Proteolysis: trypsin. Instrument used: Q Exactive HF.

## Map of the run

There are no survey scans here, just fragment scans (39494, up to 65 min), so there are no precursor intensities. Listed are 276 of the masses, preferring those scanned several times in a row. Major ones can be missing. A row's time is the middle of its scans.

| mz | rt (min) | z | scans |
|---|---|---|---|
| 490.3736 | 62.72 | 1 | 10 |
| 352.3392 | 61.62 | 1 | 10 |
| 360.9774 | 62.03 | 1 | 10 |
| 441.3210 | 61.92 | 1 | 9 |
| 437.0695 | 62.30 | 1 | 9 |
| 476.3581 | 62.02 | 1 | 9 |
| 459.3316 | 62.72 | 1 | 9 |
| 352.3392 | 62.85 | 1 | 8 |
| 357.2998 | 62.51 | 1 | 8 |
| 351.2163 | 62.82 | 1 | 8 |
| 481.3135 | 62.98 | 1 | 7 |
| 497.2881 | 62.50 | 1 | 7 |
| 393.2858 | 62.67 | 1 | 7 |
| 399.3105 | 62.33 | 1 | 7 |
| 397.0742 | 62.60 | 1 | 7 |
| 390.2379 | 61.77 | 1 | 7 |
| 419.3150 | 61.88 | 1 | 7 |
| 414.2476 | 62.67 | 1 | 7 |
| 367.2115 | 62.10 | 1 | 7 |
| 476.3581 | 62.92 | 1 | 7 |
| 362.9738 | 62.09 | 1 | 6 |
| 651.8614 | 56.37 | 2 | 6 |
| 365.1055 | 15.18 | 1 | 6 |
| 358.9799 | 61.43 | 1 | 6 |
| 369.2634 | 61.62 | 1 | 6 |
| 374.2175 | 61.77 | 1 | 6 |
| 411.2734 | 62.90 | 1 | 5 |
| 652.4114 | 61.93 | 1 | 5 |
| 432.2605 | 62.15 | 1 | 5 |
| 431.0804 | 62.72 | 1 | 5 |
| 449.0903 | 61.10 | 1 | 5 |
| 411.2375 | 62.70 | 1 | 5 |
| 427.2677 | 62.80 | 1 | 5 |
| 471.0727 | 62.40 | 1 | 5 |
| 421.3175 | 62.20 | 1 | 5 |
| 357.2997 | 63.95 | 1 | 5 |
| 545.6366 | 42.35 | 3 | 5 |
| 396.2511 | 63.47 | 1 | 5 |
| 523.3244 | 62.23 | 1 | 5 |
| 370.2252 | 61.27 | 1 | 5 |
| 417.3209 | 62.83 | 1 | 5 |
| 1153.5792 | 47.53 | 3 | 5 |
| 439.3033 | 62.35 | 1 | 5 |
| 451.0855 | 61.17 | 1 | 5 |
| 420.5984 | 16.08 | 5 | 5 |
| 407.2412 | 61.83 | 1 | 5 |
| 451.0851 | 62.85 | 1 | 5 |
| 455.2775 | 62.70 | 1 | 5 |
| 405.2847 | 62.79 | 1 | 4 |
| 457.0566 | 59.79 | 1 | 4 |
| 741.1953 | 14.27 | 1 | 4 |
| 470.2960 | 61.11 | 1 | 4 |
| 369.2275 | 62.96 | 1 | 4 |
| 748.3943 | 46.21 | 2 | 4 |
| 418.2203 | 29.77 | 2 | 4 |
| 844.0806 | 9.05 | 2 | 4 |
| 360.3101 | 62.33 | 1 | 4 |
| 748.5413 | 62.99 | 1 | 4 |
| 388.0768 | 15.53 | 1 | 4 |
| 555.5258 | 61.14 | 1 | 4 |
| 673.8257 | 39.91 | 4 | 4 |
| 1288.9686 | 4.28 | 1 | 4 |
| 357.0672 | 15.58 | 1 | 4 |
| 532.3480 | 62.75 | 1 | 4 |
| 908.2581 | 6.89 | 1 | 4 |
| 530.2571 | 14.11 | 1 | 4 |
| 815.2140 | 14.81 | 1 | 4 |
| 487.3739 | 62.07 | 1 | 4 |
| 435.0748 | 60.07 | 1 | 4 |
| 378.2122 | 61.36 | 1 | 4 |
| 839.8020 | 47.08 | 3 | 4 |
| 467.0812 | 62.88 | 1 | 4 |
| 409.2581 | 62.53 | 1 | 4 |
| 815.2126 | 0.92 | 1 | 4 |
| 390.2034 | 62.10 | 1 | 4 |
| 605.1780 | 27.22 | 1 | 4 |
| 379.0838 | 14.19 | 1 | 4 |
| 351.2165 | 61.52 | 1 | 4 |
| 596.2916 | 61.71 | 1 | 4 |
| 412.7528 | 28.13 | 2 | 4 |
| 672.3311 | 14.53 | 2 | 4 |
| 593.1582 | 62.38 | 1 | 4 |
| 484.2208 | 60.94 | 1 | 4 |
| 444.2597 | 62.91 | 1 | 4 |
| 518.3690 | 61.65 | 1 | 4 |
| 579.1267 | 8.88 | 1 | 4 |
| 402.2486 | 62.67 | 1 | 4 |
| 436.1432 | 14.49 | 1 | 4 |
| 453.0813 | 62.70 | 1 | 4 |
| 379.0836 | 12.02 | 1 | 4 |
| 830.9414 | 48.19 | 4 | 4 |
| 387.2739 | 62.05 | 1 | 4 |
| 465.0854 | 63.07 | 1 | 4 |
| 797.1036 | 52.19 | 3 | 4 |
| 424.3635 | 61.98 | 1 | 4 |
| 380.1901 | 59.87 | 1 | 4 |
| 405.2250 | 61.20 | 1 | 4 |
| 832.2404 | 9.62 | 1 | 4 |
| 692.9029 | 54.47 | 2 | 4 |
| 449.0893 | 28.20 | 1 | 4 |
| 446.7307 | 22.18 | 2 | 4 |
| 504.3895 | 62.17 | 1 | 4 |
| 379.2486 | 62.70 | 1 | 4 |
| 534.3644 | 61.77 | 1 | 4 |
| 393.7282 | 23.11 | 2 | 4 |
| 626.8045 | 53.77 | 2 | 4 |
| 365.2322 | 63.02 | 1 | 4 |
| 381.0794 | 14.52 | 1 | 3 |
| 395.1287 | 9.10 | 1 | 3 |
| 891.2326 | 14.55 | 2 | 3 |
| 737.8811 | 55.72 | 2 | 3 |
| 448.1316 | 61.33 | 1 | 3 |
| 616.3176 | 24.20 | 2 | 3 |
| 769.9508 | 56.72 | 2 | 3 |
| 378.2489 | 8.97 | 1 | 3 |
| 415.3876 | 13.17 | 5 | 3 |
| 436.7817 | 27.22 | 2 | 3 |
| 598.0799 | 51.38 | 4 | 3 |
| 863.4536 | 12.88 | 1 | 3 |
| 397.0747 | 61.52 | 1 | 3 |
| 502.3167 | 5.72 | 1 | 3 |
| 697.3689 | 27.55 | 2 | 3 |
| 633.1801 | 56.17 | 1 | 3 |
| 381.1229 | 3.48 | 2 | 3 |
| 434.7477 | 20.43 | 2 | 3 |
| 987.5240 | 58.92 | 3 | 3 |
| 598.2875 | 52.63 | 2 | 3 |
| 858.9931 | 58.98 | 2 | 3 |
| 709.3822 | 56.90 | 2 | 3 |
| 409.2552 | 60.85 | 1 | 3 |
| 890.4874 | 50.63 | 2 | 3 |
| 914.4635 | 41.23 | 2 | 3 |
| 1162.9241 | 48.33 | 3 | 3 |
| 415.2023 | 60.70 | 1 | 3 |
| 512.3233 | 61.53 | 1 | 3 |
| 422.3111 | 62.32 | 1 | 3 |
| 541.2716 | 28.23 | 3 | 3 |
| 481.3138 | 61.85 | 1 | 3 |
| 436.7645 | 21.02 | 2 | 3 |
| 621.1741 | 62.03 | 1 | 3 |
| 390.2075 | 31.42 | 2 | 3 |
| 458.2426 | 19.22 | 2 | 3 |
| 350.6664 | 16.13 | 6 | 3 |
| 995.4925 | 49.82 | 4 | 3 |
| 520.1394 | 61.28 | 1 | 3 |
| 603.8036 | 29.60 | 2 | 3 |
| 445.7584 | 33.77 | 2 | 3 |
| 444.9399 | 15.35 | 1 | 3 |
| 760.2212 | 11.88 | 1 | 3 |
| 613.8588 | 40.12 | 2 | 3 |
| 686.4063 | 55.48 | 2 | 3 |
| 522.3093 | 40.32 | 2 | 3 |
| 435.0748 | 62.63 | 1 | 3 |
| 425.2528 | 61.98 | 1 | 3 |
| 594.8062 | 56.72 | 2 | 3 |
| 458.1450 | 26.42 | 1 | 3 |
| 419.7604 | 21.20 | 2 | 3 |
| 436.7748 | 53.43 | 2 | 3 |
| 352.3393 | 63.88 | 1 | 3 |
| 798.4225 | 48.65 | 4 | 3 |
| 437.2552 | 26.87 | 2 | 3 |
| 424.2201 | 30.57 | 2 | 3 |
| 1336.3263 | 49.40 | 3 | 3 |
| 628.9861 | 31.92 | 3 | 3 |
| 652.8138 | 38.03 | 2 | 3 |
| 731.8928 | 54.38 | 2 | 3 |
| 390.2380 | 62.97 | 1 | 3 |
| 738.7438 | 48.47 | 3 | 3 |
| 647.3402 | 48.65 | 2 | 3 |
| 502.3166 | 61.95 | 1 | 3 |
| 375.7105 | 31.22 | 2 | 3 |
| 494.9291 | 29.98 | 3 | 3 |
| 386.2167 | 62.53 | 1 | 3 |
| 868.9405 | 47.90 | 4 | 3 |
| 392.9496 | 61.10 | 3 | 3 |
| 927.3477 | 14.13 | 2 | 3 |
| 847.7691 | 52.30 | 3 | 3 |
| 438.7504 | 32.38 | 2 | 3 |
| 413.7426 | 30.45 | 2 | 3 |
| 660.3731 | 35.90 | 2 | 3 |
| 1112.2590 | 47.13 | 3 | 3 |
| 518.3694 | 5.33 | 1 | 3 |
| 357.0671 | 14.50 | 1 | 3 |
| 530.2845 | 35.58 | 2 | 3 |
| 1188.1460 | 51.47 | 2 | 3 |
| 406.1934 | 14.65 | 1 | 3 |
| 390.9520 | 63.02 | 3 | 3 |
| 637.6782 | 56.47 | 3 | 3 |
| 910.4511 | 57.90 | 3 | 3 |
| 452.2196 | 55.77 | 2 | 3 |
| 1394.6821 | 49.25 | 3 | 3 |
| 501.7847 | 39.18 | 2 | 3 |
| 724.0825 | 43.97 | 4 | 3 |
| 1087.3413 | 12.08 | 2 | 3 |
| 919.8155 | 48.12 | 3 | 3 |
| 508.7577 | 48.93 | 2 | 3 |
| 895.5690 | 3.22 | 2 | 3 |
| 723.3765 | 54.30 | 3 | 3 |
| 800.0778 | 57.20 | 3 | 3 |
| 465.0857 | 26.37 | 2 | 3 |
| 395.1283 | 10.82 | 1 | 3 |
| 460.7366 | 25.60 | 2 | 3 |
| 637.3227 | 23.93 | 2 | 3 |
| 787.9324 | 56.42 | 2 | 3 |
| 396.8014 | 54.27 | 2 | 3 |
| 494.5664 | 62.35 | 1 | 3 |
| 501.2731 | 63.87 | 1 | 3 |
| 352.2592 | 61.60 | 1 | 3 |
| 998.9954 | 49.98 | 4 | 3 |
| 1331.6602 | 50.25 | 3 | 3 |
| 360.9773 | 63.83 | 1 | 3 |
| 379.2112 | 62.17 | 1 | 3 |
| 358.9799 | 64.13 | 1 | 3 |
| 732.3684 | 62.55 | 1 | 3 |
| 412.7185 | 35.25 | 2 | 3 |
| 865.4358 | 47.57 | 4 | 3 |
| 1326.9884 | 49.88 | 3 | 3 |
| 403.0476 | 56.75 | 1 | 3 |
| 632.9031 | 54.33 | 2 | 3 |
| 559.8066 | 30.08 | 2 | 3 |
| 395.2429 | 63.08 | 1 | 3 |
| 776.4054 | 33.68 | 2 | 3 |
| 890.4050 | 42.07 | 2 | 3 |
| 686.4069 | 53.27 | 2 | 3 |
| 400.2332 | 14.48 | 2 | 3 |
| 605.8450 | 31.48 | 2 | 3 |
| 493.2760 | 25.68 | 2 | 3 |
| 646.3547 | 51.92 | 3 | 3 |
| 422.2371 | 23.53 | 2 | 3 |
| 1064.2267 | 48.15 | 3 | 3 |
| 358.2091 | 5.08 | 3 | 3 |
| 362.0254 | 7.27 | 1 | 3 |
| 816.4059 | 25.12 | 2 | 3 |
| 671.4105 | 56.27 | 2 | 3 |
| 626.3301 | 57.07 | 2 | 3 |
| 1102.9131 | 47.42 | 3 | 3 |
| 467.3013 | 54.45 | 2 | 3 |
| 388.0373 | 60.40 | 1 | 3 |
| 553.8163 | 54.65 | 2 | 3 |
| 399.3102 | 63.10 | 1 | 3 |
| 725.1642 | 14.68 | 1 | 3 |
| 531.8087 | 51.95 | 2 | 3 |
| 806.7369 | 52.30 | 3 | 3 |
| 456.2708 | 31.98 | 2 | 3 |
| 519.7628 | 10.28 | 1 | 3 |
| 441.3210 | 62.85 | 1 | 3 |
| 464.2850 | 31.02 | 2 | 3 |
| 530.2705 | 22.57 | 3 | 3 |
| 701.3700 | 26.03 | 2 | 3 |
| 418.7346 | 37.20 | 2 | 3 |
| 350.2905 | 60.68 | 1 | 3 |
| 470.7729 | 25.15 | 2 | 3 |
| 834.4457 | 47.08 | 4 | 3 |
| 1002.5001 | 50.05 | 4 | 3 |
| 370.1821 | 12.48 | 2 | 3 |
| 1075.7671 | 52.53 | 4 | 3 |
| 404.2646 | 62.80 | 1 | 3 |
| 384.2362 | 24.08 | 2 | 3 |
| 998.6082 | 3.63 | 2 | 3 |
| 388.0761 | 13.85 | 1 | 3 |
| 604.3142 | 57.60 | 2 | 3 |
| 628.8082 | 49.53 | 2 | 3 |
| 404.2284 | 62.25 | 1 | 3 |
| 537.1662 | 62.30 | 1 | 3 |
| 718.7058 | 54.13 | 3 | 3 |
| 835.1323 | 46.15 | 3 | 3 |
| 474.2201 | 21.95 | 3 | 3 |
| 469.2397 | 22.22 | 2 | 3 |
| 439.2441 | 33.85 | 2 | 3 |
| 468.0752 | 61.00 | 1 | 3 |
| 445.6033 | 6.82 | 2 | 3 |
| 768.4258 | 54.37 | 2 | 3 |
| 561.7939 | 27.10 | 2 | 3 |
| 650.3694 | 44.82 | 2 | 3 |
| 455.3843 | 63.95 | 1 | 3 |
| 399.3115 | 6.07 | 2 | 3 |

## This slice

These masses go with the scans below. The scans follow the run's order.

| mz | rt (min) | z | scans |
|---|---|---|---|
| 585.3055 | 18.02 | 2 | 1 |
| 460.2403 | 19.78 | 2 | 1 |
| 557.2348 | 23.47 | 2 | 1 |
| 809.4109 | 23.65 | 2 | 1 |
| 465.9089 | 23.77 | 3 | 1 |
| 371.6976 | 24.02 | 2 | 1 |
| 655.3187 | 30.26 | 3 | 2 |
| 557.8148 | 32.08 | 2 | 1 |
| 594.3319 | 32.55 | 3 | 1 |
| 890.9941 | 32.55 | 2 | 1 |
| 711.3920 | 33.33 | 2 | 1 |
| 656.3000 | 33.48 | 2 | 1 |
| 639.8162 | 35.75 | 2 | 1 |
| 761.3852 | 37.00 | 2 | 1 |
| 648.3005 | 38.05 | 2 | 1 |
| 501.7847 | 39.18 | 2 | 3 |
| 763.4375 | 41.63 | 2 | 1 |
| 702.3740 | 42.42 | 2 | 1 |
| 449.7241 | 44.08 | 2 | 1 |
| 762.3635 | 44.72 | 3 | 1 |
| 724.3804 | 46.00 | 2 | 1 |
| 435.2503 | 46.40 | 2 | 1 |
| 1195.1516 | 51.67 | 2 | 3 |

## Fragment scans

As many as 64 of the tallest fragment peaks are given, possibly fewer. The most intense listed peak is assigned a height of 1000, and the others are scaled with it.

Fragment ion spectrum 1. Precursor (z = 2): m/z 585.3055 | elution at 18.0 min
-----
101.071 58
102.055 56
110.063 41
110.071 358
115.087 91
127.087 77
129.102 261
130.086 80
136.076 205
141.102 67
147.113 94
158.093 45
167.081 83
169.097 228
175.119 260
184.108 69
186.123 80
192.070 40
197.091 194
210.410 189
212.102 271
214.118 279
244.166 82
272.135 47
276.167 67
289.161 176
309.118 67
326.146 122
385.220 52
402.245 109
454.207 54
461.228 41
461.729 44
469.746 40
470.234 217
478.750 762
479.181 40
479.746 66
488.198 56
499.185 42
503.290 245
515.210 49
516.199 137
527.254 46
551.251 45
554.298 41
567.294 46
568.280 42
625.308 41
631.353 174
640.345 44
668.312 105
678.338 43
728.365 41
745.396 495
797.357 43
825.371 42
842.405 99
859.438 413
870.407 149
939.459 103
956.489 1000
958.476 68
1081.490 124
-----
Potential peptides:
  VNPNNQTINR [confident]
Annotated peaks:
-----
101.071 58 imm Q
102.055 56 ?
110.063 41 ?
110.071 358 ?
115.087 91 ?
127.087 77 ?
129.102 261 ?
130.086 80 ?
136.076 205 ?
141.102 67 ?
147.113 94 ?
158.093 45 y1-NH3
167.081 83 ?
169.097 228 ?
175.119 260 y1
184.108 69 internal NP-CO
186.123 80 a2
192.070 40 ?
197.091 194 b2-NH3
210.410 189 ?
212.102 271 internal NP
214.118 279 b2
244.166 82 ?
272.135 47 y2-NH3
276.167 67 ?
289.161 176 y2
309.118 67 ?
326.146 122 internal NPN
385.220 52 y3-NH3
402.245 109 y3
454.207 54 internal PNNQ
461.228 41 ?
461.729 44 ?
469.746 40 y8-H2O++
470.234 217 y8-NH3++
478.750 762 y8++
479.181 40 ?
479.746 66 ?
488.198 56 ?
499.185 42 ?
503.290 245 y4
515.210 49 ?
516.199 137 ?
527.254 46 y9-NH3++
551.251 45 ?
554.298 41 ?
567.294 46 ?
568.280 42 ?
625.308 41 ?
631.353 174 y5
640.345 44 ?
668.312 105 ?
678.338 43 ?
728.365 41 y6-NH3
745.396 495 y6
797.357 43 ?
825.371 42 ?
842.405 99 y7-NH3
859.438 413 y7
870.407 149 ?
939.459 103 y8-NH3
956.489 1000 y8
958.476 68 ?
1081.490 124 ?
-----

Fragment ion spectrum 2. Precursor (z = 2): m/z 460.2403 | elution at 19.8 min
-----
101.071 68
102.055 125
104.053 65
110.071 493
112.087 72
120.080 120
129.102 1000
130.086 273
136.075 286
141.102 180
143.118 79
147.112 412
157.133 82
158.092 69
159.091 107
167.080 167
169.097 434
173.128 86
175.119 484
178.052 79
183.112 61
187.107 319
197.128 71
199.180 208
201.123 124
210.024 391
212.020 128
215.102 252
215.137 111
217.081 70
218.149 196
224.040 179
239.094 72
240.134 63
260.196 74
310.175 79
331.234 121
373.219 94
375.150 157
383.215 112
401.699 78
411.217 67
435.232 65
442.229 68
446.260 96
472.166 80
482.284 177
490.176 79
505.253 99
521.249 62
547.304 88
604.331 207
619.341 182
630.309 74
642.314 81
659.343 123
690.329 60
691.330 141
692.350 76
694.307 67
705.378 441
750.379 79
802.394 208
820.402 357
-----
Potential peptides:
  VDTGTDIAK [confident]
Annotated peaks:
-----
101.071 68 ?
102.055 125 ?
104.053 65 ?
110.071 493 ?
112.087 72 ?
120.080 120 ?
129.102 1000 y1-H2O
130.086 273 y1-NH3
136.075 286 ?
141.102 180 ?
143.118 79 ?
147.112 412 y1
157.133 82 ?
158.092 69 ?
159.091 107 ?
167.080 167 ?
169.097 434 ?
173.128 86 ?
175.119 484 ?
178.052 79 ?
183.112 61 ?
187.107 319 a2
197.128 71 ?
199.180 208 ?
201.123 124 y2-NH3
210.024 391 ?
212.020 128 ?
215.102 252 b2
215.137 111 ?
217.081 70 ?
218.149 196 y2
224.040 179 ?
239.094 72 ?
240.134 63 ?
260.196 74 ?
310.175 79 ?
331.234 121 y3
373.219 94 ?
375.150 157 internal DTGT
383.215 112 ?
401.699 78 y8-H2O++
411.217 67 ?
435.232 65 ?
442.229 68 ?
446.260 96 y4
472.166 80 ?
482.284 177 ?
490.176 79 ?
505.253 99 ?
521.249 62 ?
547.304 88 y5
604.331 207 y6
619.341 182 ?
630.309 74 ?
642.314 81 ?
659.343 123 ?
690.329 60 ?
691.330 141 ?
692.350 76 ?
694.307 67 ?
705.378 441 y7
750.379 79 ?
802.394 208 y8-H2O
820.402 357 y8
-----

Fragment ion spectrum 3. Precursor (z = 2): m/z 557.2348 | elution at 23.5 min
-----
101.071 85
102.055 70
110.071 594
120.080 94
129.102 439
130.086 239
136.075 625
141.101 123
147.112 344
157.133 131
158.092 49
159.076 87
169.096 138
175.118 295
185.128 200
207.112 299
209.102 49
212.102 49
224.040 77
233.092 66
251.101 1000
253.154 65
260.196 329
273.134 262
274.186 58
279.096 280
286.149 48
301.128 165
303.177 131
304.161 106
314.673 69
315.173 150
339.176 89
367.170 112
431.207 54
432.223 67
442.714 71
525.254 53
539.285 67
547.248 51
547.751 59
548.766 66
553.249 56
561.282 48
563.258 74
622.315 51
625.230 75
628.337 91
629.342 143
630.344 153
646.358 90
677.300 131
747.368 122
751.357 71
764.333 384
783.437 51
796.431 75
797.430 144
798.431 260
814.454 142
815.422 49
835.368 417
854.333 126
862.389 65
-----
Potential peptides:
  DYASNMEQR [confident]
Annotated peaks:
-----
101.071 85 imm Q
102.055 70 imm E
110.071 594 ?
120.080 94 ?
129.102 439 ?
130.086 239 ?
136.075 625 imm Y
141.101 123 ?
147.112 344 ?
157.133 131 ?
158.092 49 y1-NH3
159.076 87 ?
169.096 138 ?
175.118 295 y1
185.128 200 ?
207.112 299 ?
209.102 49 ?
212.102 49 ?
224.040 77 ?
233.092 66 ?
251.101 1000 a2
253.154 65 ?
260.196 329 ?
273.134 262 ?
274.186 58 ?
279.096 280 b2
286.149 48 y2-NH3
301.128 165 ?
303.177 131 y2
304.161 106 ?
314.673 69 ?
315.173 150 ?
339.176 89 ?
367.170 112 ?
431.207 54 ?
432.223 67 y3
442.714 71 ?
525.254 53 ?
539.285 67 ?
547.248 51 ?
547.751 59 ?
548.766 66 ?
553.249 56 ?
561.282 48 ?
563.258 74 y4
622.315 51 ?
625.230 75 ?
628.337 91 ?
629.342 143 ?
630.344 153 ?
646.358 90 ?
677.300 131 y5
747.368 122 ?
751.357 71 ?
764.333 384 y6
783.437 51 ?
796.431 75 ?
797.430 144 ?
798.431 260 ?
814.454 142 ?
815.422 49 ?
835.368 417 y7
854.333 126 ?
862.389 65 ?
-----
Probably co-isolated: ASAHWEGDLK [z=2] - 147.11 y1; 159.08 b2; 260.20 y2; 367.17 b4; 553.25 b5; 561.28 y5; 747.37 y6

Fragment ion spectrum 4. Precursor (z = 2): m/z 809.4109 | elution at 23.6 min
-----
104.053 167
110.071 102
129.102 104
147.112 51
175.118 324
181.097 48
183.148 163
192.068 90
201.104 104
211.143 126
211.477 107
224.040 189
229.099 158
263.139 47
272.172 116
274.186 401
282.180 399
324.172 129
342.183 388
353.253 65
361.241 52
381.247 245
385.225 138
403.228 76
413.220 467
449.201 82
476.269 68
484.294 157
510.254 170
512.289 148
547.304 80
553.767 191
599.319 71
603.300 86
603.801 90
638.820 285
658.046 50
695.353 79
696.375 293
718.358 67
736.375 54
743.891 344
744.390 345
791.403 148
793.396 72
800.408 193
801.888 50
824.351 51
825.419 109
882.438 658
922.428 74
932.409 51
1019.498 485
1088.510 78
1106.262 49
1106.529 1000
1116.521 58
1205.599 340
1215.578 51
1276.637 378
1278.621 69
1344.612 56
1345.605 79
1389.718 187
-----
Potential peptides:
  MPIAVSHGEGHVEVR [confident]
Annotated peaks:
-----
104.053 167 imm M
110.071 102 imm H
129.102 104 ?
147.112 51 ?
175.118 324 y1
181.097 48 ?
183.148 163 internal PI-CO
192.068 90 ?
201.104 104 a2
211.143 126 internal PI
211.477 107 ?
224.040 189 ?
229.099 158 b2
263.139 47 ?
272.172 116 ?
274.186 401 y2
282.180 399 internal PIA
324.172 129 b3-H2O
342.183 388 b3
353.253 65 ?
361.241 52 ?
381.247 245 internal PIAV
385.225 138 a4
403.228 76 y3
413.220 467 b4
449.201 82 ?
476.269 68 ?
484.294 157 a5
510.254 170 y9++
512.289 148 b5
547.304 80 ?
553.767 191 y10++
599.319 71 b6
603.300 86 y11++
603.801 90 y11++ isotope
638.820 285 y12++
658.046 50 ?
695.353 79 y13++
696.375 293 y6
718.358 67 ?
736.375 54 b7
743.891 344 y14++
744.390 345 y14++ isotope
791.403 148 ?
793.396 72 b8
800.408 193 precursor-H2O++
801.888 50 ?
824.351 51 ?
825.419 109 y7
882.438 658 y8
922.428 74 ?
932.409 51 ?
1019.498 485 y9
1088.510 78 y10-H2O
1106.262 49 ?
1106.529 1000 y10
1116.521 58 b11
1205.599 340 y11
1215.578 51 b12
1276.637 378 y12
1278.621 69 ?
1344.612 56 ?
1345.605 79 ?
1389.718 187 y13
-----

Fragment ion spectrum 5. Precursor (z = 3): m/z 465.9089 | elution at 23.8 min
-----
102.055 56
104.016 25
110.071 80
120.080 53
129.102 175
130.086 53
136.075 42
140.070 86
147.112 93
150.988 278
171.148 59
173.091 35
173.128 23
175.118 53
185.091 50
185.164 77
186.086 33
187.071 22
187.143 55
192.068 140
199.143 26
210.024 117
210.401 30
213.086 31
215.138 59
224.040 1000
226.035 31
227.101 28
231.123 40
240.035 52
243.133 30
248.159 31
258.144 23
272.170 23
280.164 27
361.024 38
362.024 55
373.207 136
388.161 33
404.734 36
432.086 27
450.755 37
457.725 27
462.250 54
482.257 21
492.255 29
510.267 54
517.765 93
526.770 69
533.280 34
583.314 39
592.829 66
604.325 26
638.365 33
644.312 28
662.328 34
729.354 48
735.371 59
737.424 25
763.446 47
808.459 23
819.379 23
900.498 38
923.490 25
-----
Potential peptides:
  ETLEDAVKHPEK [confident]
Annotated peaks:
-----
102.055 56 a1
104.016 25 ?
110.071 80 imm H
120.080 53 ?
129.102 175 y1-H2O
130.086 53 y1-NH3
136.075 42 ?
140.070 86 ?
147.112 93 y1
150.988 278 ?
171.148 59 ?
173.091 35 ?
173.128 23 ?
175.118 53 ?
185.091 50 ?
185.164 77 ?
186.086 33 ?
187.071 22 ?
187.143 55 ?
192.068 140 ?
199.143 26 ?
210.024 117 ?
210.401 30 ?
213.086 31 b2-H2O
215.138 59 ?
224.040 1000 ?
226.035 31 ?
227.101 28 ?
231.123 40 ?
240.035 52 ?
243.133 30 ?
248.159 31 ?
258.144 23 y2-H2O
272.170 23 ?
280.164 27 ?
361.024 38 ?
362.024 55 ?
373.207 136 y3
388.161 33 ?
404.734 36 y7++
432.086 27 ?
450.755 37 ?
457.725 27 ?
462.250 54 y8++
482.257 21 ?
492.255 29 y4-H2O
510.267 54 y4
517.765 93 y9-H2O++
526.770 69 y9++
533.280 34 ?
583.314 39 y10++
592.829 66 ?
604.325 26 ?
638.365 33 y5
644.312 28 ?
662.328 34 ?
729.354 48 ?
735.371 59 ?
737.424 25 y6
763.446 47 ?
808.459 23 y7
819.379 23 ?
900.498 38 ?
923.490 25 y8
-----

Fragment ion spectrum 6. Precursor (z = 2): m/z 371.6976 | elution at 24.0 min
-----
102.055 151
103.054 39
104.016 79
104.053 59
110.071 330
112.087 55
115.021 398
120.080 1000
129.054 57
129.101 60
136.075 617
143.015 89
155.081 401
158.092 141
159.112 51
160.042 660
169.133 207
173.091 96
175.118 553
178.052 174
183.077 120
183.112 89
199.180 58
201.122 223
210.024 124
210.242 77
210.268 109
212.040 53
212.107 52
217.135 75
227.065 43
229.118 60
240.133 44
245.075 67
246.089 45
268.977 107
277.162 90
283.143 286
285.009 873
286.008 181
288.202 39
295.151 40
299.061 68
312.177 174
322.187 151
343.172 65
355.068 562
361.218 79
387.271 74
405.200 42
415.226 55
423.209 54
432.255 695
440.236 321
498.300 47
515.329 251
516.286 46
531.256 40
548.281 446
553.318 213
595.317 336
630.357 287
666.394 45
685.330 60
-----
Potential peptides: no reliable match

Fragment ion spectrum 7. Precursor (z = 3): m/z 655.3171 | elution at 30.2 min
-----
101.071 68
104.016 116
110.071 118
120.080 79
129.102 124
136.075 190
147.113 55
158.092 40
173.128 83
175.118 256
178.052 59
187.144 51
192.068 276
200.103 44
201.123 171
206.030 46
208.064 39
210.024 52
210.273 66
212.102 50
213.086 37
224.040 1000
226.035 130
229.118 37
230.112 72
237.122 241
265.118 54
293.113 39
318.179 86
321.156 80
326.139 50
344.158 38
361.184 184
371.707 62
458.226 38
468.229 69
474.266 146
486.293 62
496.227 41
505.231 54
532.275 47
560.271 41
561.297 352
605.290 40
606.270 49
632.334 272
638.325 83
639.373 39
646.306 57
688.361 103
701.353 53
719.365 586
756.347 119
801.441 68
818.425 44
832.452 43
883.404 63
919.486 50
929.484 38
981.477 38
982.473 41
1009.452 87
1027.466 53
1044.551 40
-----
Potential peptides: no peptide assigned

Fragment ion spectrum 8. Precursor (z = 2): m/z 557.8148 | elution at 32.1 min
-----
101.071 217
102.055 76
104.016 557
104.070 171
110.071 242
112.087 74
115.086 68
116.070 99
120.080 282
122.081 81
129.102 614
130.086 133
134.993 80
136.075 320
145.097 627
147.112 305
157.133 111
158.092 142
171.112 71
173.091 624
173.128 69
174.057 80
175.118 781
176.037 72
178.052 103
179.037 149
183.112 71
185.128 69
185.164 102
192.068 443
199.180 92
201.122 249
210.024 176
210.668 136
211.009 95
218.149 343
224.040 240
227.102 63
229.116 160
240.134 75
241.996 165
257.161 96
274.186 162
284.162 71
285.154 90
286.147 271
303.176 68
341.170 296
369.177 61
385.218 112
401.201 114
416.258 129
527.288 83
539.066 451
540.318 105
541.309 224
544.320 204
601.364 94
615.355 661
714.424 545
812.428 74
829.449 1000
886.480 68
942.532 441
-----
Potential peptides:
  TAIDVAQLQR [confident]
Annotated peaks:
-----
101.071 217 imm Q
102.055 76 ?
104.016 557 ?
104.070 171 ?
110.071 242 ?
112.087 74 imm R-NH3
115.086 68 ?
116.070 99 ?
120.080 282 ?
122.081 81 ?
129.102 614 ?
130.086 133 ?
134.993 80 ?
136.075 320 ?
145.097 627 a2
147.112 305 ?
157.133 111 internal AI-CO
158.092 142 y1-NH3
171.112 71 internal VA
173.091 624 b2
173.128 69 ?
174.057 80 ?
175.118 781 y1
176.037 72 ?
178.052 103 ?
179.037 149 ?
183.112 71 ?
185.128 69 internal AI
185.164 102 ?
192.068 443 ?
199.180 92 ?
201.122 249 internal ID-CO
210.024 176 ?
210.668 136 ?
211.009 95 ?
218.149 343 ?
224.040 240 ?
227.102 63 ?
229.116 160 internal ID
240.134 75 ?
241.996 165 ?
257.161 96 ?
274.186 162 ?
284.162 71 ?
285.154 90 ?
286.147 271 y2-NH3
303.176 68 y2
341.170 296 ?
369.177 61 ?
385.218 112 ?
401.201 114 b4
416.258 129 y3
527.288 83 y4-NH3
539.066 451 ?
540.318 105 ?
541.309 224 ?
544.320 204 y4
601.364 94 ?
615.355 661 y5
714.424 545 y6
812.428 74 y7-NH3
829.449 1000 y7
886.480 68 ?
942.532 441 y8
-----

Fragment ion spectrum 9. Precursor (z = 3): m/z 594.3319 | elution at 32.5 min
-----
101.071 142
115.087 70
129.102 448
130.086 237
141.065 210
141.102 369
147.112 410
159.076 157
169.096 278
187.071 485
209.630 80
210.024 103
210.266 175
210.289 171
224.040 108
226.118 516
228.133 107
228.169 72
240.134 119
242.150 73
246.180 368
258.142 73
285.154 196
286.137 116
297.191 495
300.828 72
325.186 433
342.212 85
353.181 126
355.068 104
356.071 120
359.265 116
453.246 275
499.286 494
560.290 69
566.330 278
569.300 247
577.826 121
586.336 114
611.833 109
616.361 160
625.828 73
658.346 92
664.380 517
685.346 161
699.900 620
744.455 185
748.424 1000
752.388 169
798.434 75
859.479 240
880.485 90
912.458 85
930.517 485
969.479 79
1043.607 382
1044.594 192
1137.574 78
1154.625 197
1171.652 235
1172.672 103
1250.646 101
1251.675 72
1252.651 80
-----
Potential peptides:
  ADVPAGVQLADKQEIVK [confident]
Annotated peaks:
-----
101.071 142 imm Q
115.087 70 ?
129.102 448 y1-H2O
130.086 237 y1-NH3
141.065 210 ?
141.102 369 internal PA-CO
147.112 410 y1
159.076 157 a2
169.096 278 internal PA
187.071 485 b2
209.630 80 ?
210.024 103 ?
210.266 175 ?
210.289 171 ?
224.040 108 ?
226.118 516 internal PAG
228.133 107 internal VQ
228.169 72 y2-H2O
240.134 119 ?
242.150 73 internal QL
246.180 368 y2
258.142 73 a3
285.154 196 internal GVQ
286.137 116 b3
297.191 495 ?
300.828 72 ?
325.186 433 internal VPAG
342.212 85 ?
353.181 126 ?
355.068 104 ?
356.071 120 ?
359.265 116 y3
453.246 275 internal PAGVQ
499.286 494 y14+++
560.290 69 ?
566.330 278 internal PAGVQL
569.300 247 ?
577.826 121 y10-NH3++
586.336 114 y10++
611.833 109 ?
616.361 160 y5
625.828 73 ?
658.346 92 ?
664.380 517 y12++
685.346 161 ?
699.900 620 y13++
744.455 185 y6
748.424 1000 y14++
752.388 169 ?
798.434 75 ?
859.479 240 y7
880.485 90 ?
912.458 85 ?
930.517 485 y8
969.479 79 ?
1043.607 382 y9
1044.594 192 ?
1137.574 78 ?
1154.625 197 y10-NH3
1171.652 235 y10
1172.672 103 ?
1250.646 101 ?
1251.675 72 ?
1252.651 80 ?
-----

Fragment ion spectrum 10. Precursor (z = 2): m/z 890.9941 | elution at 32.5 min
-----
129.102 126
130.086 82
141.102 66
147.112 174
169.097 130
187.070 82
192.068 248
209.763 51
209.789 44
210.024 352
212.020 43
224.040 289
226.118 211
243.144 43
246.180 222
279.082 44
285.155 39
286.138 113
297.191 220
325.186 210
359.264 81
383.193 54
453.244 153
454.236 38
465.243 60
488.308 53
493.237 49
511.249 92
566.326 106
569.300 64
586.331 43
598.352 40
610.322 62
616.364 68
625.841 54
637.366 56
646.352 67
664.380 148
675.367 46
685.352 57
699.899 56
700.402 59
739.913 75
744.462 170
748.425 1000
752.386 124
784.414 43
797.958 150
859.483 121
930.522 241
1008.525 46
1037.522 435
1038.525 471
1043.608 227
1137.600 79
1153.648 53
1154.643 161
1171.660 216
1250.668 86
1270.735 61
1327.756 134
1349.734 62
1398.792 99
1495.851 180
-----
The same neutral mass as scan 9, in a different charge state and at about the same time. Recurring here: that scan's y7, y8, y9, y10, y10++, y12++, y13++ and y14++.
Potential peptides:
  ADVPAGVQLADKQEIVK [confident]
Annotated peaks:
-----
129.102 126 y1-H2O
130.086 82 y1-NH3
141.102 66 internal PA-CO
147.112 174 y1
169.097 130 internal PA
187.070 82 b2
192.068 248 ?
209.763 51 ?
209.789 44 ?
210.024 352 ?
212.020 43 ?
224.040 289 ?
226.118 211 internal PAG
243.144 43 ?
246.180 222 y2
279.082 44 ?
285.155 39 internal GVQ
286.138 113 b3
297.191 220 ?
325.186 210 internal VPAG
359.264 81 y3
383.193 54 b4
453.244 153 internal PAGVQ
454.236 38 ?
465.243 60 ?
488.308 53 y4
493.237 49 b6-H2O
511.249 92 b6
566.326 106 internal PAGVQL
569.300 64 ?
586.331 43 y10++
598.352 40 y5-H2O
610.322 62 b7
616.364 68 y5
625.841 54 ?
637.366 56 ?
646.352 67 ?
664.380 148 y12++
675.367 46 ?
685.352 57 ?
699.899 56 y13++
700.402 59 y13++ isotope
739.913 75 y14-NH3++
744.462 170 y6
748.425 1000 y14++
752.386 124 ?
784.414 43 ?
797.958 150 y15++
859.483 121 y7
930.522 241 y8
1008.525 46 ?
1037.522 435 b11
1038.525 471 b11 isotope
1043.608 227 y9
1137.600 79 ?
1153.648 53 y10-H2O
1154.643 161 y10-NH3
1171.660 216 y10
1250.668 86 ?
1270.735 61 y11
1327.756 134 y12
1349.734 62 ?
1398.792 99 y13
1495.851 180 y14
-----

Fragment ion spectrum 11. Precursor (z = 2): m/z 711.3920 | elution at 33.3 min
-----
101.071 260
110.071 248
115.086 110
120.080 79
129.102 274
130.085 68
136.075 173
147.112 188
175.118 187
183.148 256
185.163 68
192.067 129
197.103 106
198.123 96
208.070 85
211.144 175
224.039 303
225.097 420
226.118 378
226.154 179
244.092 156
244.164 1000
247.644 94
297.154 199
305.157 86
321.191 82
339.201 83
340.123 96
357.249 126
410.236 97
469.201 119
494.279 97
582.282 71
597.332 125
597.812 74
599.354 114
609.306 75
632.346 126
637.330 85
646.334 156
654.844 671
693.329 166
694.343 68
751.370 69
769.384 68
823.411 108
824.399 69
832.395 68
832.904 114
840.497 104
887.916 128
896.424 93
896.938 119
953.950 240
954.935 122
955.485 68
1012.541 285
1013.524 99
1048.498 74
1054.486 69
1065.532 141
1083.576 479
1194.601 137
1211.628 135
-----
Potential peptides:
  LPQAGDQLNQLPK [confident]
Annotated peaks:
-----
101.071 260 imm Q
110.071 248 ?
115.086 110 ?
120.080 79 ?
129.102 274 y1-H2O
130.085 68 y1-NH3
136.075 173 ?
147.112 188 y1
175.118 187 ?
183.148 256 a2
185.163 68 ?
192.067 129 ?
197.103 106 ?
198.123 96 internal PQ-CO
208.070 85 ?
211.144 175 b2
224.039 303 ?
225.097 420 ?
226.118 378 internal PQ
226.154 179 y2-H2O
244.092 156 internal DQ
244.164 1000 y2
247.644 94 ?
297.154 199 internal PQA
305.157 86 ?
321.191 82 b3-H2O
339.201 83 b3
340.123 96 ?
357.249 126 y3
410.236 97 b4
469.201 119 internal PQAGD
494.279 97 ?
582.282 71 b6
597.332 125 ?
597.812 74 y11-NH3++
599.354 114 y5
609.306 75 ?
632.346 126 ?
637.330 85 ?
646.334 156 y12-NH3++
654.844 671 y12++
693.329 166 b7-NH3
694.343 68 ?
751.370 69 ?
769.384 68 ?
823.411 108 ?
824.399 69 ?
832.395 68 ?
832.904 114 ?
840.497 104 y7
887.916 128 ?
896.424 93 ?
896.938 119 ?
953.950 240 ?
954.935 122 ?
955.485 68 ?
1012.541 285 y9
1013.524 99 ?
1048.498 74 b10-NH3
1054.486 69 ?
1065.532 141 b10
1083.576 479 y10
1194.601 137 y11-NH3
1211.628 135 y11
-----

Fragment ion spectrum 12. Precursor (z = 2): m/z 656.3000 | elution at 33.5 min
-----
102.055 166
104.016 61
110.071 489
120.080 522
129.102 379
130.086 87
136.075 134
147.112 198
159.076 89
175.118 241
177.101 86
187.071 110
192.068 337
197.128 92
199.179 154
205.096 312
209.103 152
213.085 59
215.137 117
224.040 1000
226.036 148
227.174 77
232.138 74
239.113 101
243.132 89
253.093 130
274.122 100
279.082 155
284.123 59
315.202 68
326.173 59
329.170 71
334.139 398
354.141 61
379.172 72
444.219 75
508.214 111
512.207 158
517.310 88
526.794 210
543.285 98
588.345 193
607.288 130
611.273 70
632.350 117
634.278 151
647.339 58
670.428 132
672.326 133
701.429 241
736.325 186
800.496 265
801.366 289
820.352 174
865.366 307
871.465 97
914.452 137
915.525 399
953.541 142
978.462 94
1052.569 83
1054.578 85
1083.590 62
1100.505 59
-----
Potential peptides:
  FGEIEEVEM[+15.9949]GR [confident]
Annotated peaks:
-----
102.055 166 imm E
104.016 61 ?
110.071 489 ?
120.080 522 imm F
129.102 379 ?
130.086 87 ?
136.075 134 ?
147.112 198 ?
159.076 89 ?
175.118 241 y1
177.101 86 a2
187.071 110 ?
192.068 337 ?
197.128 92 ?
199.179 154 ?
205.096 312 b2
209.103 152 ?
213.085 59 ?
215.137 117 ?
224.040 1000 ?
226.036 148 ?
227.174 77 ?
232.138 74 y2
239.113 101 ?
243.132 89 ?
253.093 130 ?
274.122 100 ?
279.082 155 ?
284.123 59 ?
315.202 68 ?
326.173 59 ?
329.170 71 ?
334.139 398 b3
354.141 61 ?
379.172 72 y3
444.219 75 y4-CH4SO
508.214 111 y4
512.207 158 ?
517.310 88 ?
526.794 210 ?
543.285 98 y5-CH4SO
588.345 193 ?
607.288 130 y5
611.273 70 ?
632.350 117 ?
634.278 151 ?
647.339 58 ?
670.428 132 ?
672.326 133 y6-CH4SO
701.429 241 ?
736.325 186 y6
800.496 265 ?
801.366 289 y7-CH4SO
820.352 174 ?
865.366 307 y7
871.465 97 ?
914.452 137 y8-CH4SO
915.525 399 ?
953.541 142 ?
978.462 94 y8
1052.569 83 ?
1054.578 85 ?
1083.590 62 ?
1100.505 59 ?
-----
Probably co-isolated: SATHDVLAGLTAR [z=2] - 159.08 b2; 512.21 b5; 517.31 y5; 588.35 y6; 611.27 b6; 701.43 y7; 800.50 y8; 915.53 y9

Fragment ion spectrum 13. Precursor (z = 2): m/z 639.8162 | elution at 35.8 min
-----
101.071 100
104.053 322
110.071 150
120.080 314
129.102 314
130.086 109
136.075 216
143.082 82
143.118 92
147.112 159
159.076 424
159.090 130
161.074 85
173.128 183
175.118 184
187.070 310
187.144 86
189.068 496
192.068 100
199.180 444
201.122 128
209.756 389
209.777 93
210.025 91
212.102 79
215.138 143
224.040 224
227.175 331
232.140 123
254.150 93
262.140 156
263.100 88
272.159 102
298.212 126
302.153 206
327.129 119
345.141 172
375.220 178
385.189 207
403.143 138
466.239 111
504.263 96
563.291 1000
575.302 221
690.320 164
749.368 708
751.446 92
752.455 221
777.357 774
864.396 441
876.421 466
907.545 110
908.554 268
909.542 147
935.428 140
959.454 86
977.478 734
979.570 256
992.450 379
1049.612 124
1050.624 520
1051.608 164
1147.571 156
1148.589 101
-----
Potential peptides:
  MGITVSDAELDK [confident]
Annotated peaks:
-----
101.071 100 ?
104.053 322 imm M
110.071 150 ?
120.080 314 ?
129.102 314 y1-H2O
130.086 109 y1-NH3
136.075 216 ?
143.082 82 ?
143.118 92 ?
147.112 159 y1
159.076 424 ?
159.090 130 ?
161.074 85 a2
173.128 183 ?
175.118 184 ?
187.070 310 ?
187.144 86 ?
189.068 496 b2
192.068 100 ?
199.180 444 ?
201.122 128 ?
209.756 389 ?
209.777 93 ?
210.025 91 ?
212.102 79 ?
215.138 143 ?
224.040 224 ?
227.175 331 ?
232.140 123 ?
254.150 93 internal GIT-H2O
262.140 156 y2
263.100 88 ?
272.159 102 internal GIT
298.212 126 ?
302.153 206 b3
327.129 119 ?
345.141 172 ?
375.220 178 y3
385.189 207 b4-H2O
403.143 138 internal SDAE
466.239 111 ?
504.263 96 y4
563.291 1000 ?
575.302 221 y5
690.320 164 y6
749.368 708 ?
751.446 92 ?
752.455 221 ?
777.357 774 y7
864.396 441 ?
876.421 466 y8
907.545 110 ?
908.554 268 ?
909.542 147 ?
935.428 140 ?
959.454 86 y9-H2O
977.478 734 y9
979.570 256 ?
992.450 379 ?
1049.612 124 ?
1050.624 520 ?
1051.608 164 ?
1147.571 156 y11
1148.589 101 ?
-----
Probably co-isolated: DATGADWPAYGR [z=2] - 175.12 y1; 187.07 b2; 232.14 y2; 345.14 b4; 466.24 y4; 563.29 y5; 749.37 y6; 864.40 y7; 935.43 y8; 992.45 y9

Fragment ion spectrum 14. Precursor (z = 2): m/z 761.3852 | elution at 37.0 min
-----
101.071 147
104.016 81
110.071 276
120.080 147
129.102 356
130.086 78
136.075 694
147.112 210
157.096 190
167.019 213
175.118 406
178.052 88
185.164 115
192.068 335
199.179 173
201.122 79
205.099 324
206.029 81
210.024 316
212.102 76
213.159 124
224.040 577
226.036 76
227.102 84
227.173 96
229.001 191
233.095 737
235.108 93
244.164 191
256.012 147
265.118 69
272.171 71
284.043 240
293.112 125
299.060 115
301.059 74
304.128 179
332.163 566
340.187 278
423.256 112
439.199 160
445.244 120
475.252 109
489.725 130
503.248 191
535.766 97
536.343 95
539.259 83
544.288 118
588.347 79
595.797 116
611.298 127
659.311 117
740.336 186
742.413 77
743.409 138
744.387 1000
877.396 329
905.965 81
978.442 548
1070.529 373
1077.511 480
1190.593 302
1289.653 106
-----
Potential peptides:
  TMVIVTHEMSFAR [fairly confident]
Annotated peaks:
-----
101.071 147 ?
104.016 81 ?
110.071 276 imm H
120.080 147 imm F
129.102 356 ?
130.086 78 ?
136.075 694 ?
147.112 210 ?
157.096 190 ?
167.019 213 ?
175.118 406 y1
178.052 88 ?
185.164 115 ?
192.068 335 ?
199.179 173 ?
201.122 79 ?
205.099 324 a2
206.029 81 ?
210.024 316 ?
212.102 76 ?
213.159 124 ?
224.040 577 ?
226.036 76 ?
227.102 84 ?
227.173 96 ?
229.001 191 ?
233.095 737 b2
235.108 93 ?
244.164 191 ?
256.012 147 ?
265.118 69 ?
272.171 71 ?
284.043 240 ?
293.112 125 ?
299.060 115 ?
301.059 74 ?
304.128 179 ?
332.163 566 b3
340.187 278 ?
423.256 112 ?
439.199 160 y7++
445.244 120 b4
475.252 109 ?
489.725 130 y8++
503.248 191 ?
535.766 97 ?
536.343 95 ?
539.259 83 y9++
544.288 118 ?
588.347 79 ?
595.797 116 y10++
611.298 127 y5
659.311 117 ?
740.336 186 y6
742.413 77 ?
743.409 138 ?
744.387 1000 ?
877.396 329 y7
905.965 81 ?
978.442 548 y8
1070.529 373 ?
1077.511 480 y9
1190.593 302 y10
1289.653 106 y11
-----

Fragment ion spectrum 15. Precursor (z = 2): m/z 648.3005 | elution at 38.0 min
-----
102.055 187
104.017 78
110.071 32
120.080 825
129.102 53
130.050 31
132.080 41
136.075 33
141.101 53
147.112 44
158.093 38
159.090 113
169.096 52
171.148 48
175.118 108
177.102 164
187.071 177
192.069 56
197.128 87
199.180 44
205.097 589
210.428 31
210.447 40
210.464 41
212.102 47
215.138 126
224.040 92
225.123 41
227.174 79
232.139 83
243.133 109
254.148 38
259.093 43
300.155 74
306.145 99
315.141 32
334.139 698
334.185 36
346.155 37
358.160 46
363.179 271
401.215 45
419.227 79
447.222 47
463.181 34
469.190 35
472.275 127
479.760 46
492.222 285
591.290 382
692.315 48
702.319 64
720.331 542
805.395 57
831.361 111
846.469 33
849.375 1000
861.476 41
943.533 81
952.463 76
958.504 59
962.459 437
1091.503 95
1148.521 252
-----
Compared with scan 12, this peptide measures about 16.00 Da lighter. The peaks in common include scan 12's b2, b3, y1 and y2. Shifted by that mass: that scan's y3 to 363.18, y4 to 492.22, y5 to 591.29, y6 to 720.33, y7 to 849.38.
Potential peptides:
  FGEIEEVEMGR [confident]
Annotated peaks:
-----
102.055 187 imm E
104.017 78 ?
110.071 32 ?
120.080 825 imm F
129.102 53 ?
130.050 31 ?
132.080 41 ?
136.075 33 ?
141.101 53 ?
147.112 44 ?
158.093 38 y1-NH3
159.090 113 ?
169.096 52 ?
171.148 48 ?
175.118 108 y1
177.102 164 a2
187.071 177 internal GE
192.069 56 ?
197.128 87 ?
199.180 44 ?
205.097 589 b2
210.428 31 ?
210.447 40 ?
210.464 41 ?
212.102 47 ?
215.138 126 internal EI-CO
224.040 92 ?
225.123 41 internal EI-H2O
227.174 79 ?
232.139 83 y2
243.133 109 internal EI
254.148 38 ?
259.093 43 internal EE
300.155 74 internal GEI
306.145 99 a3
315.141 32 ?
334.139 698 b3
334.185 36 ?
346.155 37 y3-NH3
358.160 46 internal EEV
363.179 271 y3
401.215 45 ?
419.227 79 a4
447.222 47 b4
463.181 34 ?
469.190 35 ?
472.275 127 ?
479.760 46 ?
492.222 285 y4
591.290 382 y5
692.315 48 ?
702.319 64 y6-H2O
720.331 542 y6
805.395 57 ?
831.361 111 y7-H2O
846.469 33 ?
849.375 1000 y7
861.476 41 ?
943.533 81 ?
952.463 76 ?
958.504 59 ?
962.459 437 y8
1091.503 95 y9
1148.521 252 y10
-----

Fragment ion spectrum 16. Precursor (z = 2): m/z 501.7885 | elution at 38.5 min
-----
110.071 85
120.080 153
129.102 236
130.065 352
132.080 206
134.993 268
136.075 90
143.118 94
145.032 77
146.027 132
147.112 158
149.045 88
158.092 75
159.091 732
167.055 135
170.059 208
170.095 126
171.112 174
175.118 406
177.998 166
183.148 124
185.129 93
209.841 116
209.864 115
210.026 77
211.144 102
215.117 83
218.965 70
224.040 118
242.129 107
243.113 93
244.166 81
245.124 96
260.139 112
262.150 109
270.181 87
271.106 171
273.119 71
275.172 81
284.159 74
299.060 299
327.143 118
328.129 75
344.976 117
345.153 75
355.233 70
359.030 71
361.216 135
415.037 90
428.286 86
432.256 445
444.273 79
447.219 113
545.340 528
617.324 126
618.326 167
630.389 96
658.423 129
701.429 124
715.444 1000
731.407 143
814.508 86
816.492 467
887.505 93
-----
Potential peptides:
  WTGIIAVSR [confident]
Annotated peaks:
-----
110.071 85 ?
120.080 153 ?
129.102 236 ?
130.065 352 ?
132.080 206 ?
134.993 268 ?
136.075 90 ?
143.118 94 internal GI-CO
145.032 77 ?
146.027 132 ?
147.112 158 ?
149.045 88 ?
158.092 75 y1-NH3
159.091 732 imm W
167.055 135 ?
170.059 208 ?
170.095 126 ?
171.112 174 internal GI
175.118 406 y1
177.998 166 ?
183.148 124 ?
185.129 93 internal IA
209.841 116 ?
209.864 115 ?
210.026 77 ?
211.144 102 ?
215.117 83 ?
218.965 70 ?
224.040 118 ?
242.129 107 ?
243.113 93 ?
244.166 81 ?
245.124 96 y2-NH3
260.139 112 a2
262.150 109 y2
270.181 87 ?
271.106 171 ?
273.119 71 ?
275.172 81 ?
284.159 74 ?
299.060 299 ?
327.143 118 b3-H2O
328.129 75 ?
344.976 117 ?
345.153 75 b3
355.233 70 internal GIIA
359.030 71 ?
361.216 135 y3
415.037 90 ?
428.286 86 ?
432.256 445 y4
444.273 79 ?
447.219 113 ?
545.340 528 y5
617.324 126 ?
618.326 167 ?
630.389 96 ?
658.423 129 y6
701.429 124 ?
715.444 1000 y7
731.407 143 ?
814.508 86 ?
816.492 467 y8
887.505 93 ?
-----

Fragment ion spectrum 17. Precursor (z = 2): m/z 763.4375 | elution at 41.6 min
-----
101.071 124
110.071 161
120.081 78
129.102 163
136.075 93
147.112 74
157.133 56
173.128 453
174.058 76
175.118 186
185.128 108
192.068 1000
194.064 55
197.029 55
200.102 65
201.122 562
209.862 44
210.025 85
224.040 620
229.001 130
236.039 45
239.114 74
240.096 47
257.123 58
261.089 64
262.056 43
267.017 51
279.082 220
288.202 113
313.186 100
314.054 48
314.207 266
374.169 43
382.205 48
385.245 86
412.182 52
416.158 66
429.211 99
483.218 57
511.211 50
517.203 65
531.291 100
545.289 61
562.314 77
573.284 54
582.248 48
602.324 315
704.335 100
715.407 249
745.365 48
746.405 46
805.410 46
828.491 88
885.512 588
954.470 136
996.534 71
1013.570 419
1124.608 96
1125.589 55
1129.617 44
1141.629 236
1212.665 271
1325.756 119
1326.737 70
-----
Potential peptides:
  TVLAQQGLIANELR [confident]
Annotated peaks:
-----
101.071 124 imm Q
110.071 161 ?
120.081 78 ?
129.102 163 ?
136.075 93 ?
147.112 74 ?
157.133 56 internal LA-CO
173.128 453 a2
174.058 76 ?
175.118 186 y1
185.128 108 internal LA
192.068 1000 ?
194.064 55 ?
197.029 55 ?
200.102 65 internal AQ
201.122 562 b2
209.862 44 ?
210.025 85 ?
224.040 620 ?
229.001 130 ?
236.039 45 ?
239.114 74 ?
240.096 47 ?
257.123 58 internal QQ
261.089 64 ?
262.056 43 ?
267.017 51 ?
279.082 220 ?
288.202 113 y2
313.186 100 internal LAQ
314.054 48 ?
314.207 266 b3
374.169 43 ?
382.205 48 ?
385.245 86 b4
412.182 52 ?
416.158 66 ?
429.211 99 ?
483.218 57 ?
511.211 50 ?
517.203 65 ?
531.291 100 y4
545.289 61 ?
562.314 77 y10-H2O++
573.284 54 ?
582.248 48 ?
602.324 315 y5
704.335 100 ?
715.407 249 y6
745.365 48 ?
746.405 46 ?
805.410 46 ?
828.491 88 y7
885.512 588 y8
954.470 136 ?
996.534 71 ?
1013.570 419 y9
1124.608 96 y10-NH3
1125.589 55 ?
1129.617 44 ?
1141.629 236 y10
1212.665 271 y11
1325.756 119 y12
1326.737 70 ?
-----
Probably co-isolated: KDDTIPNIITHEM [z=2] - 416.16 y3; 517.20 y4; 573.28 b5; 954.47 y8

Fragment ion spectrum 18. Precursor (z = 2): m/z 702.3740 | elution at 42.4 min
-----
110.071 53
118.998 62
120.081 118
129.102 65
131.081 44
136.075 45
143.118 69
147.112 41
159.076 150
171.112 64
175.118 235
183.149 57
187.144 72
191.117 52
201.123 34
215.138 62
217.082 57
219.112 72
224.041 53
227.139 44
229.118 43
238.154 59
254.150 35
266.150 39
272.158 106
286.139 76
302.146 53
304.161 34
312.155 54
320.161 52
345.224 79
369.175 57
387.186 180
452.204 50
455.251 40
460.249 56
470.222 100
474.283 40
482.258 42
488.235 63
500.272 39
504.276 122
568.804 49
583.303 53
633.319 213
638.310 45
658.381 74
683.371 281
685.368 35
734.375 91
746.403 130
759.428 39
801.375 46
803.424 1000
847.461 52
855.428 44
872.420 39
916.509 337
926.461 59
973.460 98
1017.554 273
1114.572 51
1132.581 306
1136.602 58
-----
Potential peptides:
  TGLDTLGIETVER [confident]
Annotated peaks:
-----
110.071 53 ?
118.998 62 ?
120.081 118 ?
129.102 65 ?
131.081 44 a2
136.075 45 ?
143.118 69 internal GL-CO
147.112 41 ?
159.076 150 b2
171.112 64 internal GL
175.118 235 y1
183.149 57 ?
187.144 72 internal TL-CO
191.117 52 ?
201.123 34 internal TV
215.138 62 internal TL
217.082 57 internal DT
219.112 72 ?
224.041 53 ?
227.139 44 ?
229.118 43 internal LD
238.154 59 ?
254.150 35 b3-H2O
266.150 39 ?
272.158 106 b3
286.139 76 internal GLD
302.146 53 ?
304.161 34 y2
312.155 54 ?
320.161 52 ?
345.224 79 ?
369.175 57 b4-H2O
387.186 180 b4
452.204 50 ?
455.251 40 ?
460.249 56 ?
470.222 100 b5-H2O
474.283 40 ?
482.258 42 ?
488.235 63 b5
500.272 39 y9-H2O++
504.276 122 y4
568.804 49 ?
583.303 53 b6-H2O
633.319 213 y5
638.310 45 ?
658.381 74 ?
683.371 281 ?
685.368 35 ?
734.375 91 ?
746.403 130 y6
759.428 39 ?
801.375 46 ?
803.424 1000 y7
847.461 52 ?
855.428 44 ?
872.420 39 ?
916.509 337 y8
926.461 59 ?
973.460 98 ?
1017.554 273 y9
1114.572 51 y10-H2O
1132.581 306 y10
1136.602 58 ?
-----

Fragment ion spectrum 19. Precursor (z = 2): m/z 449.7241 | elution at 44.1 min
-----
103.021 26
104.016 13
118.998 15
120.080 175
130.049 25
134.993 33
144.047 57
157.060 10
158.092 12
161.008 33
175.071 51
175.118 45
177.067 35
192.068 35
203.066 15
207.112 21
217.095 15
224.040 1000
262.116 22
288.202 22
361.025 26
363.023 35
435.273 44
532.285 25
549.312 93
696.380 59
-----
Potential peptides:
  DSFNFLR [confident]
Annotated peaks:
-----
103.021 26 ?
104.016 13 ?
118.998 15 ?
120.080 175 imm F
130.049 25 ?
134.993 33 ?
144.047 57 ?
157.060 10 ?
158.092 12 y1-NH3
161.008 33 ?
175.071 51 a2
175.118 45 y1
177.067 35 ?
192.068 35 ?
203.066 15 b2
207.112 21 ?
217.095 15 ?
224.040 1000 ?
262.116 22 ?
288.202 22 y2
361.025 26 ?
363.023 35 ?
435.273 44 y3
532.285 25 y4-NH3
549.312 93 y4
696.380 59 y5
-----

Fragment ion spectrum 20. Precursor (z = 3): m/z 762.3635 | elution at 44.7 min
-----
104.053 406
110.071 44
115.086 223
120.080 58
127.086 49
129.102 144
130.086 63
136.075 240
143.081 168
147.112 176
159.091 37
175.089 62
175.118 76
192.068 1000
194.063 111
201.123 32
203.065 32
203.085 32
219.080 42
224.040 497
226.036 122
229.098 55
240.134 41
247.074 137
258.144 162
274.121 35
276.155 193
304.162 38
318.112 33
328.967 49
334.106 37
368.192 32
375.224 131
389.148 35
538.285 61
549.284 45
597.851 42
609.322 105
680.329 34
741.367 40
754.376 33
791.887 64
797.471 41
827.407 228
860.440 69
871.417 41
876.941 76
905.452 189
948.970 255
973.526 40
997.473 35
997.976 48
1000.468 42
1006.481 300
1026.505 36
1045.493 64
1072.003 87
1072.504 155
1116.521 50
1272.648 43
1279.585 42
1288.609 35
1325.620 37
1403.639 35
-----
Potential peptides:
  AAMDSGVATRPIEDFDAYVEK [confident]
Annotated peaks:
-----
104.053 406 imm M
110.071 44 ?
115.086 223 a2
120.080 58 imm F
127.086 49 ?
129.102 144 y1-H2O
130.086 63 y1-NH3
136.075 240 imm Y
143.081 168 b2
147.112 176 y1
159.091 37 ?
175.089 62 internal AM-CO
175.118 76 ?
192.068 1000 ?
194.063 111 ?
201.123 32 ?
203.065 32 internal DS
203.085 32 internal AM
219.080 42 internal MD-CO
224.040 497 ?
226.036 122 ?
229.098 55 ?
240.134 41 ?
247.074 137 internal MD
258.144 162 y2-H2O
274.121 35 b3
276.155 193 y2
304.162 38 ?
318.112 33 internal AMD
328.967 49 ?
334.106 37 internal MDS
368.192 32 ?
375.224 131 y3
389.148 35 b4
538.285 61 y4
549.284 45 ?
597.851 42 ?
609.322 105 y5
680.329 34 ?
741.367 40 y12++
754.376 33 ?
791.887 64 y13++
797.471 41 ?
827.407 228 y14++
860.440 69 ?
871.417 41 y7
876.941 76 y15++
905.452 189 y16++
948.970 255 y17++
973.526 40 ?
997.473 35 y18-H2O++
997.976 48 y18-NH3++
1000.468 42 ?
1006.481 300 y18++
1026.505 36 ?
1045.493 64 ?
1072.003 87 y19++
1072.504 155 y19++ isotope
1116.521 50 ?
1272.648 43 ?
1279.585 42 ?
1288.609 35 ?
1325.620 37 y11
1403.639 35 ?
-----

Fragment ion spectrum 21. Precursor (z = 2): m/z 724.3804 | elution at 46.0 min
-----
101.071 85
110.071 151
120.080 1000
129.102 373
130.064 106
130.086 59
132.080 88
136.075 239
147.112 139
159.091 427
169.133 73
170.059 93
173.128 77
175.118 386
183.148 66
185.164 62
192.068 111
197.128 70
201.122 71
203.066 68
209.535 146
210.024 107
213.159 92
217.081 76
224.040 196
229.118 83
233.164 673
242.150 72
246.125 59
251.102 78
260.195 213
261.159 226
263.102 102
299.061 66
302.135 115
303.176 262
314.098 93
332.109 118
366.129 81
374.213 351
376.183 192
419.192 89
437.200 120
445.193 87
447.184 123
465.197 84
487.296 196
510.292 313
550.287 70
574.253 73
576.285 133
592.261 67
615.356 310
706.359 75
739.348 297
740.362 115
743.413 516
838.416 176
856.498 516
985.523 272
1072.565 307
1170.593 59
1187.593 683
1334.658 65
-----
Potential peptides:
  LFDSELQQIAGAR [confident]
Annotated peaks:
-----
101.071 85 imm Q
110.071 151 ?
120.080 1000 imm F
129.102 373 ?
130.064 106 ?
130.086 59 ?
132.080 88 ?
136.075 239 ?
147.112 139 ?
159.091 427 ?
169.133 73 ?
170.059 93 ?
173.128 77 ?
175.118 386 y1
183.148 66 ?
185.164 62 ?
192.068 111 ?
197.128 70 ?
201.122 71 ?
203.066 68 internal DS
209.535 146 ?
210.024 107 ?
213.159 92 ?
217.081 76 internal SE
224.040 196 ?
229.118 83 ?
233.164 673 a2
242.150 72 internal LQ
246.125 59 ?
251.102 78 ?
260.195 213 ?
261.159 226 b2
263.102 102 internal FD
299.061 66 ?
302.135 115 ?
303.176 262 y3
314.098 93 internal DSE-H2O
332.109 118 internal DSE
366.129 81 ?
374.213 351 y4
376.183 192 b3
419.192 89 ?
437.200 120 ?
445.193 87 internal DSEL
447.184 123 ?
465.197 84 ?
487.296 196 y5
510.292 313 ?
550.287 70 ?
574.253 73 b5-H2O
576.285 133 ?
592.261 67 b5
615.356 310 y6
706.359 75 ?
739.348 297 ?
740.362 115 ?
743.413 516 y7
838.416 176 ?
856.498 516 y8
985.523 272 y9
1072.565 307 y10
1170.593 59 ?
1187.593 683 y11
1334.658 65 y12
-----

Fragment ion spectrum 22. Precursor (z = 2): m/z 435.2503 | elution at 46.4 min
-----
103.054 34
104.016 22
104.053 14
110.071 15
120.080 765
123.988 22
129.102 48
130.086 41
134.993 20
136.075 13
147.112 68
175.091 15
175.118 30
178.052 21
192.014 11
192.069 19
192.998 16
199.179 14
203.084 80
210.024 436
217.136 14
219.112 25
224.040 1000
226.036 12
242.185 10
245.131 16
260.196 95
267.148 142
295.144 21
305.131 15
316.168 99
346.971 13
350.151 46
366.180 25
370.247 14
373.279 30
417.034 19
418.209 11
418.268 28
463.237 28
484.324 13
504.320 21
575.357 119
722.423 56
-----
Potential peptides:
  FFAMIIK [confident]
Annotated peaks:
-----
103.054 34 ?
104.016 22 ?
104.053 14 imm M
110.071 15 ?
120.080 765 imm F
123.988 22 ?
129.102 48 y1-H2O
130.086 41 y1-NH3
134.993 20 ?
136.075 13 ?
147.112 68 y1
175.091 15 ?
175.118 30 ?
178.052 21 ?
192.014 11 ?
192.069 19 ?
192.998 16 ?
199.179 14 ?
203.084 80 ?
210.024 436 ?
217.136 14 ?
219.112 25 ?
224.040 1000 ?
226.036 12 ?
242.185 10 y2-H2O
245.131 16 ?
260.196 95 y2
267.148 142 a2
295.144 21 b2
305.131 15 ?
316.168 99 internal AMI
346.971 13 ?
350.151 46 internal FAM
366.180 25 b3
370.247 14 ?
373.279 30 y3
417.034 19 ?
418.209 11 ?
418.268 28 ?
463.237 28 internal FAMI
484.324 13 ?
504.320 21 y4
575.357 119 y5
722.423 56 y6
-----

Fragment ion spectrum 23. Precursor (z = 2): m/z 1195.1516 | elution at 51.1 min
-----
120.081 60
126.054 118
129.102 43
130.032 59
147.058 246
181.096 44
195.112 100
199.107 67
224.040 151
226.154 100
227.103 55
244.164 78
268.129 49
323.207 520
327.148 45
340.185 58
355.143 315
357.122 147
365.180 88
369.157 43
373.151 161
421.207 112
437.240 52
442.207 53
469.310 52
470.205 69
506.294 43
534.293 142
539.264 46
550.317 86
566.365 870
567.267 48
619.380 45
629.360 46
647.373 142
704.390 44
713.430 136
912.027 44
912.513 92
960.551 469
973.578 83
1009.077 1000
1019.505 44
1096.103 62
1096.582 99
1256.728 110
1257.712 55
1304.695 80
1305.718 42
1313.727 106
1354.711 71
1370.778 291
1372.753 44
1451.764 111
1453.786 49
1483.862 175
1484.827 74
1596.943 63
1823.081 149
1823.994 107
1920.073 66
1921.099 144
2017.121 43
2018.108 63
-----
Potential peptides: no peptide assigned

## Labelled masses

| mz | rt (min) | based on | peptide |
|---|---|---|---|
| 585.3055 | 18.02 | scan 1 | VNPNNQTINR |
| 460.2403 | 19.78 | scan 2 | VDTGTDIAK |
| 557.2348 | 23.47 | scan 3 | DYASNMEQR |
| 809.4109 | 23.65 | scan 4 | MPIAVSHGEGHVEVR |
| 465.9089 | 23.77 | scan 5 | ETLEDAVKHPEK |
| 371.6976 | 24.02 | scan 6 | unknown |
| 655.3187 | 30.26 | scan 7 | unknown |
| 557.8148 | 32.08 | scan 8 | TAIDVAQLQR |
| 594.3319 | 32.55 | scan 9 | ADVPAGVQLADKQEIVK |
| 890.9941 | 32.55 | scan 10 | ADVPAGVQLADKQEIVK |
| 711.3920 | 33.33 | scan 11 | LPQAGDQLNQLPK |
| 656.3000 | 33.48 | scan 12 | FGEIEEVEM[+15.9949]GR |
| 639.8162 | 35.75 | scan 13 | MGITVSDAELDK |
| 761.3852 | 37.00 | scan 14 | TMVIVTHEMSFAR |
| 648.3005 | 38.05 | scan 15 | FGEIEEVEMGR |
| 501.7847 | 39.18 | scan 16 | WTGIIAVSR |
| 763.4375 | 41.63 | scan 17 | TVLAQQGLIANELR |
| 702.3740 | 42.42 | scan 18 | TGLDTLGIETVER |
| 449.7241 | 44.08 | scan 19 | DSFNFLR |
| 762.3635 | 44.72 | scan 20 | AAMDSGVATRPIEDFDAYVEK |
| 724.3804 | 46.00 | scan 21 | LFDSELQQIAGAR |
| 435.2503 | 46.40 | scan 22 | FFAMIIK |
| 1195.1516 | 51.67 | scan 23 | unknown |